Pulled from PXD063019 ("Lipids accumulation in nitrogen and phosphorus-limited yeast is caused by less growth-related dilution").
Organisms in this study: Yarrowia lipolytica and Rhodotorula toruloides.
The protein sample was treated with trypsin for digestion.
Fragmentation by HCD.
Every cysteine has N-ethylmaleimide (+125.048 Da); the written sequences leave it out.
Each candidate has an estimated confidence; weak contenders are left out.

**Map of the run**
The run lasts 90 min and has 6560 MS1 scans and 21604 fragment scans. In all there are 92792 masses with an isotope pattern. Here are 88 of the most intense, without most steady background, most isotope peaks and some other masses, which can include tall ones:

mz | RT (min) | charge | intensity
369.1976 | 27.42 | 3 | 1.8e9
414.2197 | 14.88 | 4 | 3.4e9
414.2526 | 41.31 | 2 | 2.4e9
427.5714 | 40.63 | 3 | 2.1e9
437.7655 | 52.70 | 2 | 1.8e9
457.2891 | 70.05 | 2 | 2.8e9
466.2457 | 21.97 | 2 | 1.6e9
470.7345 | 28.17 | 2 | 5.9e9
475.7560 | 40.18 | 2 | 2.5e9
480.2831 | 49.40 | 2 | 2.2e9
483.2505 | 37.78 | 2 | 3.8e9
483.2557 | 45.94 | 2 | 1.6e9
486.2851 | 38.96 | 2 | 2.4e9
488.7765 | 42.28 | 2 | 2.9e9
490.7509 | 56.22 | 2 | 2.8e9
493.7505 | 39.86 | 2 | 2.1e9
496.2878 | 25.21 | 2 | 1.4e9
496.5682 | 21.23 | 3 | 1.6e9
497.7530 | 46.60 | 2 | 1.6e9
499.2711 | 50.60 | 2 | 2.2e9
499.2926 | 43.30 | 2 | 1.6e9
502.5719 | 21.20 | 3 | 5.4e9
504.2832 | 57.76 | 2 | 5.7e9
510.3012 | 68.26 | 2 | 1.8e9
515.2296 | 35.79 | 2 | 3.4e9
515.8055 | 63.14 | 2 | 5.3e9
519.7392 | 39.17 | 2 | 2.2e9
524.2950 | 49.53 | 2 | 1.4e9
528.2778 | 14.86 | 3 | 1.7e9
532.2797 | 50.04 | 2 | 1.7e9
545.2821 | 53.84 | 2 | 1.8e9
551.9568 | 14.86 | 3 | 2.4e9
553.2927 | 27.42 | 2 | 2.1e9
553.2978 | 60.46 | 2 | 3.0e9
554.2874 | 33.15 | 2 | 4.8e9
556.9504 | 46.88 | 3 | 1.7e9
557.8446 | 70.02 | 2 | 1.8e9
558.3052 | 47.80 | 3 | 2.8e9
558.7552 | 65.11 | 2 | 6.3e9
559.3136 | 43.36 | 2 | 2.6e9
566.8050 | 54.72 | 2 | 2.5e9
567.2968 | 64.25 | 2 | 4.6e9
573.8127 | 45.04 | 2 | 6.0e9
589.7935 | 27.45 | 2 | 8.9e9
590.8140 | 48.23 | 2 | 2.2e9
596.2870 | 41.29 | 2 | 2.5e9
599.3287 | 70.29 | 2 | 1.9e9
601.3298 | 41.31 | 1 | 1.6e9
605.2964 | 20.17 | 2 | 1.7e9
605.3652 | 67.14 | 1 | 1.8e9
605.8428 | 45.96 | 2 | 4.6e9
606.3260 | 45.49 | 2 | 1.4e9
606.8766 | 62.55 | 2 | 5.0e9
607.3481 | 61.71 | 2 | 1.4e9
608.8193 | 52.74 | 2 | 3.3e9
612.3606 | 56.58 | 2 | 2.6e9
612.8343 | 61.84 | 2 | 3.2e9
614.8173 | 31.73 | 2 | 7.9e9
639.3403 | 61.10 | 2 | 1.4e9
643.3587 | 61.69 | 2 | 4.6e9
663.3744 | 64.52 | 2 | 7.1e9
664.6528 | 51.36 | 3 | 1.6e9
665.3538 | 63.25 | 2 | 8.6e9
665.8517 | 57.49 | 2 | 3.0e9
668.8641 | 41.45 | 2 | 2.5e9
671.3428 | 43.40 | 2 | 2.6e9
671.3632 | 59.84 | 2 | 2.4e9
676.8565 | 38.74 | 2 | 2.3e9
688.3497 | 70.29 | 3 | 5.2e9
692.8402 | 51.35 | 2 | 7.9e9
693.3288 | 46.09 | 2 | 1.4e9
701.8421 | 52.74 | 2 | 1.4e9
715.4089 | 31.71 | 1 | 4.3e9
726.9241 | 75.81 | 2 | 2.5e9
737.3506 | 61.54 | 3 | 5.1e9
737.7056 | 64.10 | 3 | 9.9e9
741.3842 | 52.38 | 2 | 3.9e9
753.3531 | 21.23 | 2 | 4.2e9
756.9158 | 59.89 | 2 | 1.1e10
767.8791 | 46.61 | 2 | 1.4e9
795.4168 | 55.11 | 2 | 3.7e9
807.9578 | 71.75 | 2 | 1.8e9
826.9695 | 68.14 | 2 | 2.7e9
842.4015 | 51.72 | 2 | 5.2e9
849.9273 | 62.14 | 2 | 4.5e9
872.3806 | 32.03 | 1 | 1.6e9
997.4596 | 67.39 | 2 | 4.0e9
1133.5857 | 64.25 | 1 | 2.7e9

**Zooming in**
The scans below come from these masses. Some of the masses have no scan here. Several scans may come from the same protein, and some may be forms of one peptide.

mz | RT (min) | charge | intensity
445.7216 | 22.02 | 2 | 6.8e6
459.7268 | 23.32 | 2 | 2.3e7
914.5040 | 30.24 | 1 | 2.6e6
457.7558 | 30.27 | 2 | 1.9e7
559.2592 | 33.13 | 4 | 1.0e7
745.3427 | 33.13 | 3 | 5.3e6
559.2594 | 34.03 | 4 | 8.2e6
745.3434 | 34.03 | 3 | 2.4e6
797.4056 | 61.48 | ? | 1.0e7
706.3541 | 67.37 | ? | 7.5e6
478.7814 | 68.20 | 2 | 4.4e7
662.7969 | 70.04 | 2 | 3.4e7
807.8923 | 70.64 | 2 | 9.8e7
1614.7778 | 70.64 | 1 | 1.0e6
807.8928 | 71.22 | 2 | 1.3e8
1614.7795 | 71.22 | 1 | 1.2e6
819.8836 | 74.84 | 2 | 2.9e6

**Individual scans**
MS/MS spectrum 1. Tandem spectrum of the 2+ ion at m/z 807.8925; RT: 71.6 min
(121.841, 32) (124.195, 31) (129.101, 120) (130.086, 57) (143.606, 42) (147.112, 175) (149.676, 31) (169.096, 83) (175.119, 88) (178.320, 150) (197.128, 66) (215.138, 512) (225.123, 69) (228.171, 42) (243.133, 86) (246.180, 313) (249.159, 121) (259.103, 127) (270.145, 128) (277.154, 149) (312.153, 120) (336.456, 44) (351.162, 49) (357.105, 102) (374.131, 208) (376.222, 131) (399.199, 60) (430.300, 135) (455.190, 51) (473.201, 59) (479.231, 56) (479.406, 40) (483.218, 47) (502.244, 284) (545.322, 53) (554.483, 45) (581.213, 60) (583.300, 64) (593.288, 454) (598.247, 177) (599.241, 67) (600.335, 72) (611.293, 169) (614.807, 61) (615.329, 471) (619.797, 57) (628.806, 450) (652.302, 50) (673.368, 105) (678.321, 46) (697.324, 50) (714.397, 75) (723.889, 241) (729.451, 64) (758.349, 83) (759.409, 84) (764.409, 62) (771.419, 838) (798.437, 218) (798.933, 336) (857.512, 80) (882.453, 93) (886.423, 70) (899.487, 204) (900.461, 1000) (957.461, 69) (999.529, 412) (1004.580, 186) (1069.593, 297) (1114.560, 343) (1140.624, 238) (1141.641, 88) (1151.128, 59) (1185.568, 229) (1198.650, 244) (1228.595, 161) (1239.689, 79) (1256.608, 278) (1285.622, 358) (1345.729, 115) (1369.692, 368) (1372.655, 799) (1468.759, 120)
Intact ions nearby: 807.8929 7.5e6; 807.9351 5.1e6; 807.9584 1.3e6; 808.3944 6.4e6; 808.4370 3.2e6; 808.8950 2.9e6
Identified fragments: 175.119 -> y1, 502.244 -> y3, 615.329 -> y4, 714.397 -> y5, 771.419 -> y6, 900.461 -> y7, 999.529 -> y8, 1114.560 -> y9, 1228.595 -> y10, 614.807 -> y10^2+, 1285.622 -> y11, 1372.655 -> y12, 243.133 -> b2, 882.453 -> y7-H2O, 678.321 -> y12-NH3^2+, 225.123 -> b2-H2O, 312.153 -> b3-H2O, 483.218 -> b5-H2O, 598.247 -> b6-H2O, 215.138 -> a2, 259.103 -> int. SGN, 374.131 -> int. SGND
Peptide: EISGNDVEGVLCVR
Estimated probability: 99%

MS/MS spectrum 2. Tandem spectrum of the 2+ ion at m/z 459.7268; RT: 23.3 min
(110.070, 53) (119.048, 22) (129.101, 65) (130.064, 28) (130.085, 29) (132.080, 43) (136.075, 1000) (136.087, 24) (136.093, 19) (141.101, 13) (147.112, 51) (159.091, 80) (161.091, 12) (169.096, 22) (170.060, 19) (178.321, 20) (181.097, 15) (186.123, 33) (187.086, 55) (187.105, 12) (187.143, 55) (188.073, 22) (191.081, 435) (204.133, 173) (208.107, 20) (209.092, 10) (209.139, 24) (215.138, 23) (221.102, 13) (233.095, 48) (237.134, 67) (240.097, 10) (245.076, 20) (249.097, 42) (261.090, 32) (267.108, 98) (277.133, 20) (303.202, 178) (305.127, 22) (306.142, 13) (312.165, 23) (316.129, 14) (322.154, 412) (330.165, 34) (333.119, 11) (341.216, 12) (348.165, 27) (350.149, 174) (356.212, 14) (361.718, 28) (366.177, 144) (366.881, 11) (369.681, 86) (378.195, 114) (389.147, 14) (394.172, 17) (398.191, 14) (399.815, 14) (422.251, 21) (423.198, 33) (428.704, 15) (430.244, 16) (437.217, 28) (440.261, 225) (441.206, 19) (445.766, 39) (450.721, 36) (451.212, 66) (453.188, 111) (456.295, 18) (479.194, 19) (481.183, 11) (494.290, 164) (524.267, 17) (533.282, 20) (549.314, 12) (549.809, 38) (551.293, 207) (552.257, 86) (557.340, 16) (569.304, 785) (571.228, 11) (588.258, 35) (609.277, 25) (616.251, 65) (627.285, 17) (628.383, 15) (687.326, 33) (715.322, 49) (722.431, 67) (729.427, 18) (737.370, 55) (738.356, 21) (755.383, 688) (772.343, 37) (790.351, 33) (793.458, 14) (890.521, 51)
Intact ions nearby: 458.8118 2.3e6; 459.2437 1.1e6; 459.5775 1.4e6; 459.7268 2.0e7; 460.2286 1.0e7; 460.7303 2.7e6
Identified fragments: 147.112 -> y1, 204.133 -> y2, 303.202 -> y3, 440.261 -> y4, 569.304 -> y5, 755.383 -> y6, 378.195 -> y6^2+, 350.149 -> b2, 479.194 -> b3, 616.251 -> b4, 715.322 -> b5, 772.343 -> b6, 129.101 -> y1-H2O, 130.085 -> y1-NH3, 186.123 -> y2-H2O, 187.105 -> y2-NH3, 422.251 -> y4-H2O, 551.293 -> y5-H2O, 737.370 -> y6-H2O, 738.356 -> y6-NH3, 369.681 -> y6-NH3^2+, 322.154 -> a2, 588.258 -> a4, 687.326 -> a5, 450.721 -> precursor-H2O^2+, 451.212 -> precursor-NH3^2+, 209.139 -> int. HV-CO, 237.134 -> int. HV, 249.097 -> int. EH-H2O, 267.108 -> int. EH, 316.129 -> int. WE, 348.165 -> int. EHV-H2O, 366.177 -> int. EHV, 423.198 -> int. EHVG, 453.188 -> int. WEH, 552.257 -> int. WEHV, 110.070 -> immonium H, 136.075 -> immonium Y, 159.091 -> immonium W
Peptide: YWEHVGK
Estimated probability: 99%

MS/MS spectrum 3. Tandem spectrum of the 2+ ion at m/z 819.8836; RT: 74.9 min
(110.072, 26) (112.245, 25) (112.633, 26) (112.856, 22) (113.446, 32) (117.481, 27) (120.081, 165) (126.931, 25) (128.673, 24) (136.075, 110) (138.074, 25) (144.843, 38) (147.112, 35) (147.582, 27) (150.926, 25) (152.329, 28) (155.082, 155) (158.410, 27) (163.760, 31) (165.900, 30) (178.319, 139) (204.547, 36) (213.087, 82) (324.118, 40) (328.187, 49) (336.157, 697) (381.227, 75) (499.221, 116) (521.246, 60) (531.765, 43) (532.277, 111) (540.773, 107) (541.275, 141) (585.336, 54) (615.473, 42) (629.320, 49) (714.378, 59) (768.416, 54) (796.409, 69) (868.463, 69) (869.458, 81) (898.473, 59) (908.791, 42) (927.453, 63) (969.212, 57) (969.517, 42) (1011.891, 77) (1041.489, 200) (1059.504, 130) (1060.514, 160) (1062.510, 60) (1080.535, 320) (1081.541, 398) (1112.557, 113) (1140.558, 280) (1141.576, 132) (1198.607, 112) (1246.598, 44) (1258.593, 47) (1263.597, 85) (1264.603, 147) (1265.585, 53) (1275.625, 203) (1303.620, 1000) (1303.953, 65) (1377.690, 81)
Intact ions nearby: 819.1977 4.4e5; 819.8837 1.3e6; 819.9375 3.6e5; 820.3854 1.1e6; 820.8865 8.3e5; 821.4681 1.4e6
Identified fragments: 336.157 -> y3, 499.221 -> y4, 796.409 -> b6, 927.453 -> b7, 1041.489 -> b8, 521.246 -> b8^2+, 1140.558 -> b9, 1303.620 -> b10, 1112.557 -> a9, 1275.625 -> a10, 120.081 -> immonium F, 136.075 -> immonium Y
Peptide: RFLDTYMNVYPGY
Estimated probability: 70%

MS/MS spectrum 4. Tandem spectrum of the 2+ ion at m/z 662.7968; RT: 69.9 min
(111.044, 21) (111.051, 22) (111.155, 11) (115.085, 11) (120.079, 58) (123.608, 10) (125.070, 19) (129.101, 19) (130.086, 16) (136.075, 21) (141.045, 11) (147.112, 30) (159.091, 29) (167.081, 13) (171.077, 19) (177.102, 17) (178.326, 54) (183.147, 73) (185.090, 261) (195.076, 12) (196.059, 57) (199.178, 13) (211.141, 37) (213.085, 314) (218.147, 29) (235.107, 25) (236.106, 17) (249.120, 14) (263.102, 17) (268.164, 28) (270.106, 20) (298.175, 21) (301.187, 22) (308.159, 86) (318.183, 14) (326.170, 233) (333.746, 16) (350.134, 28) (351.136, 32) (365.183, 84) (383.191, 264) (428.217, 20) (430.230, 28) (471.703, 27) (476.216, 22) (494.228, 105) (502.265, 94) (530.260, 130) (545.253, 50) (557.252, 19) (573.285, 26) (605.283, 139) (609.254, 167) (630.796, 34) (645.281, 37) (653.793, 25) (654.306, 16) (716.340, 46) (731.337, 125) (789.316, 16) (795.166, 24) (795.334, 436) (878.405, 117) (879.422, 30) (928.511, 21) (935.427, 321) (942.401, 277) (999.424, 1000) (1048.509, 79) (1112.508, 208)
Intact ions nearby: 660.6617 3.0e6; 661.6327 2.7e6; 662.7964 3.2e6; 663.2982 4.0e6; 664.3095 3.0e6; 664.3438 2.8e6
Identified fragments: 147.112 -> y1, 218.147 -> y2, 365.183 -> y3, 494.228 -> y4, 609.254 -> y5, 795.334 -> y6, 942.401 -> y7, 471.703 -> y7^2+, 999.424 -> y8, 1112.508 -> y9, 605.283 -> y10^2+, 213.085 -> b2, 326.170 -> b3, 383.191 -> b4, 530.260 -> b5, 716.340 -> b6, 129.101 -> y1-H2O, 130.086 -> y1-NH3, 301.187 -> y3-CH4SO, 430.230 -> y4-CH4SO, 476.216 -> y4-H2O, 545.253 -> y5-CH4SO, 731.337 -> y6-CH4SO, 878.405 -> y7-CH4SO, 935.427 -> y8-CH4SO, 1048.509 -> y9-CH4SO, 573.285 -> y10-CH4SO^2+, 195.076 -> b2-H2O, 308.159 -> b3-H2O, 185.090 -> a2, 298.175 -> a3, 502.265 -> a5, 630.796 -> precursor-CH4SO^2+, 653.793 -> precursor-H2O^2+, 183.147 -> int. PL-CO, 211.141 -> int. PL, 268.164 -> int. PLG, 318.183 -> int. LGF, 120.079 -> immonium F, 159.091 -> immonium W
Peptide: DPLGFWDEM[Oxidation]AK
Estimated probability: 99%

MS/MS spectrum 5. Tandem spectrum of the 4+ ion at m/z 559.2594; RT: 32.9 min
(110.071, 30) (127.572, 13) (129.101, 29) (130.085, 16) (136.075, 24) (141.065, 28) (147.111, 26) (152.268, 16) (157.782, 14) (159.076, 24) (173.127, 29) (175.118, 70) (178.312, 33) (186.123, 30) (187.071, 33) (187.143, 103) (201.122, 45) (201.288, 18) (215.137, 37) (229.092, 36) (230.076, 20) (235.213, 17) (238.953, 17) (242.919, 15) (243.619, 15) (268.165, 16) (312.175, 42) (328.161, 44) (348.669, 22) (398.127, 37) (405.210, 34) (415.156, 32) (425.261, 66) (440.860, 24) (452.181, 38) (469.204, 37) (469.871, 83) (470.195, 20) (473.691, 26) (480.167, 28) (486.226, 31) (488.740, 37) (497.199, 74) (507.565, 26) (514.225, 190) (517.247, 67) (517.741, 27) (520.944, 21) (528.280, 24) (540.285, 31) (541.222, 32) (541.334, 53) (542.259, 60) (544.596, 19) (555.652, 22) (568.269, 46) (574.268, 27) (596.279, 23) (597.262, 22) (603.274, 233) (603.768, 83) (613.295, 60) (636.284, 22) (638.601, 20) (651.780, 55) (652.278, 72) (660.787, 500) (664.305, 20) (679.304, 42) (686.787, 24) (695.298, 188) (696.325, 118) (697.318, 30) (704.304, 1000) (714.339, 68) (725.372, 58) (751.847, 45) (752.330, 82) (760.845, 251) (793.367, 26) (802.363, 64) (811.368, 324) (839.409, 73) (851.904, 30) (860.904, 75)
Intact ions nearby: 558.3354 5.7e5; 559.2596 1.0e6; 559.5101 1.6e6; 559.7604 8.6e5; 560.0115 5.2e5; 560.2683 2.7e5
Identified fragments: 175.118 -> y1, 312.175 -> y2, 425.261 -> y3, 540.285 -> y4, 725.372 -> y6, 839.409 -> y7, 488.740 -> y8^2+, 517.247 -> y9^2+, 603.274 -> y11^2+, 660.787 -> y12^2+, 440.860 -> y12^3+, 704.304 -> y13^2+, 469.871 -> y13^3+, 760.845 -> y14^2+, 507.565 -> y14^3+, 811.368 -> y15^2+, 860.904 -> y16^2+, 574.268 -> y16^3+, 187.071 -> b2, 415.156 -> b4, 514.225 -> b5, 613.295 -> b6, 714.339 -> b7, 651.780 -> y12-H2O^2+, 652.278 -> y12-NH3^2+, 695.298 -> y13-H2O^2+, 751.847 -> y14-H2O^2+, 752.330 -> y14-NH3^2+, 802.363 -> y15-H2O^2+, 851.904 -> y16-H2O^2+, 398.127 -> b4-NH3, 497.199 -> b5-NH3, 696.325 -> b7-H2O, 697.318 -> b7-NH3, 159.076 -> a2, 486.226 -> a5, 173.127 -> int. VT-CO, 187.143 -> int. TL-CO, 201.122 -> int. VT, 215.137 -> int. TL, 229.092 -> int. NN, 230.076 -> int. DN, 328.161 -> int. NNV, 110.071 -> immonium H
Peptide: ADNNVVTLSN[Deamidated]GDGHNGQDLHR
Estimated probability: 95%

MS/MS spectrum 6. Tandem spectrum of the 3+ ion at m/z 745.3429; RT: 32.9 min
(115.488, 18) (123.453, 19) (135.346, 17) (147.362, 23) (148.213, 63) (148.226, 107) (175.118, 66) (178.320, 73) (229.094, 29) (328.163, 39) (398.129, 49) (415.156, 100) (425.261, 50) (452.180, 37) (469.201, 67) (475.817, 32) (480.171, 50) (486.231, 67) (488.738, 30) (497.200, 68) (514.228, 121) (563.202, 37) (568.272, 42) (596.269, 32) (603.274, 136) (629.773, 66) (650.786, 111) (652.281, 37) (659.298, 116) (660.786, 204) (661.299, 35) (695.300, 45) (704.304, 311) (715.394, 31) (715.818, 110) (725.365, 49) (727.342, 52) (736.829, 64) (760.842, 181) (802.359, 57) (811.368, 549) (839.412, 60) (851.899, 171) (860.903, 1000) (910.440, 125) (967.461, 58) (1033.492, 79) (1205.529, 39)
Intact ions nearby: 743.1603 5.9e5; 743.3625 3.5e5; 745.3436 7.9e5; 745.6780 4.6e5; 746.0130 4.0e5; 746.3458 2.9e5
The same neutral mass as scan 5, in a different charge state and at about the same time. Recurring here: scan 5's y7, y8^2+, y11^2+, y12^2+, y13^2+, y14^2+, y15^2+ and y16^2+.
Identified fragments: 175.118 -> y1, 425.261 -> y3, 725.365 -> y6, 839.412 -> y7, 488.738 -> y8^2+, 1033.492 -> y9, 1205.529 -> y11, 603.274 -> y11^2+, 660.786 -> y12^2+, 704.304 -> y13^2+, 760.842 -> y14^2+, 811.368 -> y15^2+, 860.903 -> y16^2+, 910.440 -> y17^2+, 967.461 -> y18^2+, 415.156 -> b4, 514.228 -> b5, 652.281 -> y12-NH3^2+, 695.300 -> y13-H2O^2+, 802.359 -> y15-H2O^2+, 851.899 -> y16-H2O^2+, 398.129 -> b4-NH3, 497.200 -> b5-NH3, 596.269 -> b6-NH3, 486.231 -> a5, 229.094 -> int. NN, 328.163 -> int. NNV
Peptide: ADNNVVTLSN[Deamidated]GDGHNGQDLHR
Estimated probability: 99%

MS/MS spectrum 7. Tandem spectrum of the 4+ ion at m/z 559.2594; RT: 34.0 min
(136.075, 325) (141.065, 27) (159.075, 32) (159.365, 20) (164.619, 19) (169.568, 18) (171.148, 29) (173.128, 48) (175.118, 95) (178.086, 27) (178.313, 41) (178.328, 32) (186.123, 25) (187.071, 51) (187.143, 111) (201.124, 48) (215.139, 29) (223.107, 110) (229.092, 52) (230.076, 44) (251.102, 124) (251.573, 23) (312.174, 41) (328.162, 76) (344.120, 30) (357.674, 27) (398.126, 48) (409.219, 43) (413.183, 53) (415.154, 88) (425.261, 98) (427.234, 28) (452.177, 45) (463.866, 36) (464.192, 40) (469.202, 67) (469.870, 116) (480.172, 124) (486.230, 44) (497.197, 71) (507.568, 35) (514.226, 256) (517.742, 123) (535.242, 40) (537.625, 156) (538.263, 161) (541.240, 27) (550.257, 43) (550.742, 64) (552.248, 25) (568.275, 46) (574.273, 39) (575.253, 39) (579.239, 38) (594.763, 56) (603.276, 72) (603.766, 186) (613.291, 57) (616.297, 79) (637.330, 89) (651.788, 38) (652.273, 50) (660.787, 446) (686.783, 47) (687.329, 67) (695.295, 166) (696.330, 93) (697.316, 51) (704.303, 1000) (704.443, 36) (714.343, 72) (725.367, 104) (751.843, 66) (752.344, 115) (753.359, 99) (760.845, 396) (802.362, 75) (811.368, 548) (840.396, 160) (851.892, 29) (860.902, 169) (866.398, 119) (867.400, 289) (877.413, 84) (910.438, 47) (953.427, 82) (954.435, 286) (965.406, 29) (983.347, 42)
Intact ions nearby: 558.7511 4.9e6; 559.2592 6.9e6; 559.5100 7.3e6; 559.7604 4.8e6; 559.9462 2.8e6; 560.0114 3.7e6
Same precursor as scan 5. A modification may sit on another residue here, which would move the fragments between the two sites. Shared peaks include scan 5's y12^2+, y13^2+, y13^3+, y14^2+, y14^3+, y15^2+, y16^2+ and y16^3+.
Identified fragments: 175.118 -> y1, 312.174 -> y2, 425.261 -> y3, 725.367 -> y6, 840.396 -> y7, 517.742 -> y9^2+, 575.253 -> y10^2+, 603.766 -> y11^2+, 660.787 -> y12^2+, 704.303 -> y13^2+, 469.870 -> y13^3+, 760.845 -> y14^2+, 507.568 -> y14^3+, 811.368 -> y15^2+, 860.902 -> y16^2+, 574.273 -> y16^3+, 910.438 -> y17^2+, 187.071 -> b2, 415.154 -> b4, 514.226 -> b5, 613.291 -> b6, 714.343 -> b7, 594.763 -> y11-H2O^2+, 651.788 -> y12-H2O^2+, 652.273 -> y12-NH3^2+, 695.295 -> y13-H2O^2+, 751.843 -> y14-H2O^2+, 802.362 -> y15-H2O^2+, 851.892 -> y16-H2O^2+, 398.126 -> b4-NH3, 497.197 -> b5-NH3, 696.330 -> b7-H2O, 697.316 -> b7-NH3, 159.075 -> a2, 486.230 -> a5, 173.128 -> int. VT-CO, 187.143 -> int. TL-CO, 201.124 -> int. VT, 215.139 -> int. TL, 229.092 -> int. NN, 230.076 -> int. DN, 328.162 -> int. NNV, 344.120 -> int. DNN, 752.344 -> y14-H2O^2+ M+1
Peptide: ADNNVVTLSNGDGHN[Deamidated]GQDLHR
Estimated probability: 98%

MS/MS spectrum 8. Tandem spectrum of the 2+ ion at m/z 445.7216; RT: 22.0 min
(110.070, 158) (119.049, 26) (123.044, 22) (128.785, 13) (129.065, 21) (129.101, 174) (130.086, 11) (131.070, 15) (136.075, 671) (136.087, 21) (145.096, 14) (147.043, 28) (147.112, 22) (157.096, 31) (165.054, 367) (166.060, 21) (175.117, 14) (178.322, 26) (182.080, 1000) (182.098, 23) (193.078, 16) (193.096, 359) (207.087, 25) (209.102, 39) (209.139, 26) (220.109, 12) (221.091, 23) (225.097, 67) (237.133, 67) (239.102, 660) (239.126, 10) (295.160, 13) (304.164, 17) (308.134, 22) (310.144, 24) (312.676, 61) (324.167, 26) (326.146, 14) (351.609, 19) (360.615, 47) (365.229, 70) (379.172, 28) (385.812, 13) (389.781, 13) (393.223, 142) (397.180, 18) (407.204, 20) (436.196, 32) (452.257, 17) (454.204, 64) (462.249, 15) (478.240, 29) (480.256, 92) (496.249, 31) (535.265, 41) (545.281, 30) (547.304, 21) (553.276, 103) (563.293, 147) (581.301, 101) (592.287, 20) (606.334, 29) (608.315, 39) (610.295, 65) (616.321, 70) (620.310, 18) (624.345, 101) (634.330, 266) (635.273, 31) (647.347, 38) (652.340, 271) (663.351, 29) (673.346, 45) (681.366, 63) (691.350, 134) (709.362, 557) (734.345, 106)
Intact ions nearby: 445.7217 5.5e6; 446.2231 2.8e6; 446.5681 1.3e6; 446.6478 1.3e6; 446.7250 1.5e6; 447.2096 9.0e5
Identified fragments: 182.080 -> y1, 239.102 -> y2, 635.273 -> y6, 734.345 -> y7, 157.096 -> b2, 393.223 -> b4, 480.256 -> b5, 581.301 -> b6, 652.340 -> b7, 709.362 -> b8, 221.091 -> y2-H2O, 462.249 -> b5-H2O, 563.293 -> b6-H2O, 634.330 -> b7-H2O, 691.350 -> b8-H2O, 129.101 -> a2, 365.229 -> a4, 452.257 -> a5, 624.345 -> a7, 681.366 -> a8, 129.065 -> int. AG, 207.087 -> int. HS-H2O, 209.139 -> int. VH-CO, 225.097 -> int. HS, 237.133 -> int. VH, 308.134 -> int. HST-H2O, 324.167 -> int. VHS, 326.146 -> int. HST, 397.180 -> int. HSTA, 110.070 -> immonium H, 136.075 -> immonium Y
Peptide: GVVHSTAGY
Estimated probability: 99%

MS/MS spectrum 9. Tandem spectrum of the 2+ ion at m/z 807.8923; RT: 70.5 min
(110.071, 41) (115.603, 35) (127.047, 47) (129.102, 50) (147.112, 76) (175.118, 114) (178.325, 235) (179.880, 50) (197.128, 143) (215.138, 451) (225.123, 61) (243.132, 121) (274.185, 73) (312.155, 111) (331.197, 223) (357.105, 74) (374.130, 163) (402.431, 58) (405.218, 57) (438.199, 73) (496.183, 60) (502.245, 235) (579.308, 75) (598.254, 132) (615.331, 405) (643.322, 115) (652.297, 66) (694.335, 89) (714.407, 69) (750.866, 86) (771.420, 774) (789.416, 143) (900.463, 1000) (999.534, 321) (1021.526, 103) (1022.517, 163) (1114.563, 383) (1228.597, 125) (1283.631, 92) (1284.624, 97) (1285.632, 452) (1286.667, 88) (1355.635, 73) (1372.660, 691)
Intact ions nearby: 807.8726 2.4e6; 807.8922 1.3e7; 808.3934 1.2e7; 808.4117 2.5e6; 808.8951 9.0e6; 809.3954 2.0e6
Same precursor as scan 1. Recurring here: scan 1's y5, y6, y7, y8, y9, y10, y11 and y12.
Identified fragments: 175.118 -> y1, 274.185 -> y2, 502.245 -> y3, 615.331 -> y4, 714.407 -> y5, 771.420 -> y6, 900.463 -> y7, 999.534 -> y8, 1114.563 -> y9, 1228.597 -> y10, 1285.632 -> y11, 643.322 -> y11^2+, 1372.660 -> y12, 243.132 -> b2, 1355.635 -> y12-NH3, 225.123 -> b2-H2O, 312.155 -> b3-H2O, 598.254 -> b6-H2O, 215.138 -> a2, 374.130 -> int. SGND
Peptide: EISGNDVEGVLCVR
Estimated probability: 99%

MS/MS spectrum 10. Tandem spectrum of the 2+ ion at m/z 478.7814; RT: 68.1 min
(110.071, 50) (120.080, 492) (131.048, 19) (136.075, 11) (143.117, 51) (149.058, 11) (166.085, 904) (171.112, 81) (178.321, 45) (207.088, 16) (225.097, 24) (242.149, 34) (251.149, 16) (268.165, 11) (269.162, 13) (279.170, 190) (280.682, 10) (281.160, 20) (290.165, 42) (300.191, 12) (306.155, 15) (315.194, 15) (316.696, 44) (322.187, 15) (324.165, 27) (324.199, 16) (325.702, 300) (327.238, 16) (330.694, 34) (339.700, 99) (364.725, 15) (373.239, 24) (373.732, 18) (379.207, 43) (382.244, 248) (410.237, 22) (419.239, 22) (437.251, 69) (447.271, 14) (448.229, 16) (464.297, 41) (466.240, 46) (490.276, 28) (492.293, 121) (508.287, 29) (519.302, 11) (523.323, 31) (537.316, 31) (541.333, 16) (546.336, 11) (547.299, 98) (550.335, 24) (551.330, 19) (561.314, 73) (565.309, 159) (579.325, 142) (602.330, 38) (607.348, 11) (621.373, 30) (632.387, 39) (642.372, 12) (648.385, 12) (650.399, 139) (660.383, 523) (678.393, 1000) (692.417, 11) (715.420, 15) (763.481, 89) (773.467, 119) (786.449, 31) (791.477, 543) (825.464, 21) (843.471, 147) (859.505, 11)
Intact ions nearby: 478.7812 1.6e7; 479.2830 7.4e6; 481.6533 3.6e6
Identified fragments: 166.085 -> y1, 279.170 -> y2, 602.330 -> y5, 715.420 -> y6, 786.449 -> y7, 843.471 -> y8, 171.112 -> b2, 242.149 -> b3, 492.293 -> b5, 579.325 -> b6, 290.165 -> b6^2+, 678.393 -> b7, 339.700 -> b7^2+, 791.477 -> b8, 825.464 -> y8-H2O, 561.314 -> b6-H2O, 281.160 -> b6-H2O^2+, 660.383 -> b7-H2O, 330.694 -> b7-H2O^2+, 773.467 -> b8-H2O, 143.117 -> a2, 464.297 -> a5, 551.330 -> a6, 650.399 -> a7, 763.481 -> a8, 207.088 -> int. HS-H2O, 225.097 -> int. HS, 251.149 -> int. IH, 300.191 -> int. SVI, 306.155 -> int. HSV-H2O, 322.187 -> int. AIH, 324.165 -> int. HSV, 379.207 -> int. GAIH, 437.251 -> int. IHSV, 110.071 -> immonium H, 120.080 -> immonium F
Peptide: LGAIHSVIF
Estimated probability: 99%

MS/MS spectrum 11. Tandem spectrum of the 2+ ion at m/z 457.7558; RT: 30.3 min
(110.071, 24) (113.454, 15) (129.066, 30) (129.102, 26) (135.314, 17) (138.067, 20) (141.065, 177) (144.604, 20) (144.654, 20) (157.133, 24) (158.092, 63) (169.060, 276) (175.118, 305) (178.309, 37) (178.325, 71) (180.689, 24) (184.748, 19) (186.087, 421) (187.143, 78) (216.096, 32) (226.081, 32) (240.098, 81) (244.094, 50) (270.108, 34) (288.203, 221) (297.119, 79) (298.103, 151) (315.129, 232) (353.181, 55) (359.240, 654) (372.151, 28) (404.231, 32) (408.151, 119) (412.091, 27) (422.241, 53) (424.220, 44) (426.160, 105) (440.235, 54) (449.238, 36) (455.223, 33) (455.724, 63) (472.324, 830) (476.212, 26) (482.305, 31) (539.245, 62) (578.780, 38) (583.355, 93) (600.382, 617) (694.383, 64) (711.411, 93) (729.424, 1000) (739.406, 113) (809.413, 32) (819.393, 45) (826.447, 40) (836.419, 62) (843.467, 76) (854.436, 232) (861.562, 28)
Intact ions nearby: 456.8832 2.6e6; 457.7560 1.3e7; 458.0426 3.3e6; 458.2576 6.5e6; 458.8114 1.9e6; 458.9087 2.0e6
Identified fragments: 175.118 -> y1, 288.203 -> y2, 359.240 -> y3, 472.324 -> y4, 600.382 -> y5, 729.424 -> y6, 843.467 -> y7, 422.241 -> y7^2+, 186.087 -> b2, 315.129 -> b3, 583.355 -> y5-NH3, 711.411 -> y6-H2O, 826.447 -> y7-NH3, 169.060 -> b2-NH3, 297.119 -> b3-H2O, 298.103 -> b3-NH3, 426.160 -> b4-NH3, 539.245 -> b5-NH3, 158.092 -> a2, 449.238 -> precursor-NH3^2+, 216.096 -> int. NE-CO, 226.081 -> int. NE-H2O, 244.094 -> int. NE, 372.151 -> int. NEQ
Peptide: ANEQLAIR
Estimated probability: 99%

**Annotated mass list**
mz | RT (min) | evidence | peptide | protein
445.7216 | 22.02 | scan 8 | GVVHSTAGY | Acetyl-coenzyme A synthetase (A0A2T0A8A9)
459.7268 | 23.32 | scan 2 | YWEHVGK | Acetyl-coenzyme A synthetase (A0A2T0A8A9)
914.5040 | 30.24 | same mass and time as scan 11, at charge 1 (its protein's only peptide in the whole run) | ANEQLAIR | BY PROTMAP: gi|472587133|gb|EMS24632.1| Sds3-like family protein [Rhodosporidium toruloides NP11] gi|647394681|emb|CDR35914.1| RHTO0S01e10044g1_1 [Rhodosporidium toruloides] (A0A0K3C9T3) (rests on one peptide)
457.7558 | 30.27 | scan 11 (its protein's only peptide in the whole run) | ANEQLAIR | BY PROTMAP: gi|472587133|gb|EMS24632.1| Sds3-like family protein [Rhodosporidium toruloides NP11] gi|647394681|emb|CDR35914.1| RHTO0S01e10044g1_1 [Rhodosporidium toruloides] (A0A0K3C9T3) (rests on one peptide)
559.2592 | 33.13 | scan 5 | ADNNVVTLSN[Deamidated]GDGHNGQDLHR | Amino acid transporter (A0A0K3CLZ8)
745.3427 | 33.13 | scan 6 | ADNNVVTLSN[Deamidated]GDGHNGQDLHR | Amino acid transporter (A0A0K3CLZ8)
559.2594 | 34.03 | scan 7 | ADNNVVTLSNGDGHN[Deamidated]GQDLHR | Amino acid transporter (A0A0K3CLZ8)
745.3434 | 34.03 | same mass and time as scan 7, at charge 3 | ADNNVVTLSNGDGHN[Deamidated]GQDLHR | Amino acid transporter (A0A0K3CLZ8)
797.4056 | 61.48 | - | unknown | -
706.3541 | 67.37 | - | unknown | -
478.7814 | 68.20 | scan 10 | LGAIHSVIF | Acetyl-coenzyme A synthetase (A0A2T0A8A9)
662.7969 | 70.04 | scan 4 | DPLGFWDEM[Oxidation]AK | Acetyl-coenzyme A synthetase (A0A2T0A8A9)
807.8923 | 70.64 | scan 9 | EISGNDVEGVLCVR | Acetyl-coenzyme A synthetase (A0A2T0A8A9)
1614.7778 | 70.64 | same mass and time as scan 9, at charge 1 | EISGNDVEGVLCVR | Acetyl-coenzyme A synthetase (A0A2T0A8A9)
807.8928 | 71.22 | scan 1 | EISGNDVEGVLCVR | Acetyl-coenzyme A synthetase (A0A2T0A8A9)
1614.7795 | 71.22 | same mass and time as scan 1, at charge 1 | EISGNDVEGVLCVR | Acetyl-coenzyme A synthetase (A0A2T0A8A9)
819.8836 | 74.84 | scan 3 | RFLDTYMNVYPGY (uncertain) | Acetyl-coenzyme A synthetase (A0A2T0A8A9), if the peptide is right

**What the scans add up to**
- Scans 1, 2, 4, 8, 9 and 10: 5 peptides of Acetyl-coenzyme A synthetase (AAT19DRAFT_14597, A0A2T0A8A9). These scans cover residues 43-53, 163-171, 279-287, 404-410 and 462-475 of its 660 residues. Scan 3 may belong here too.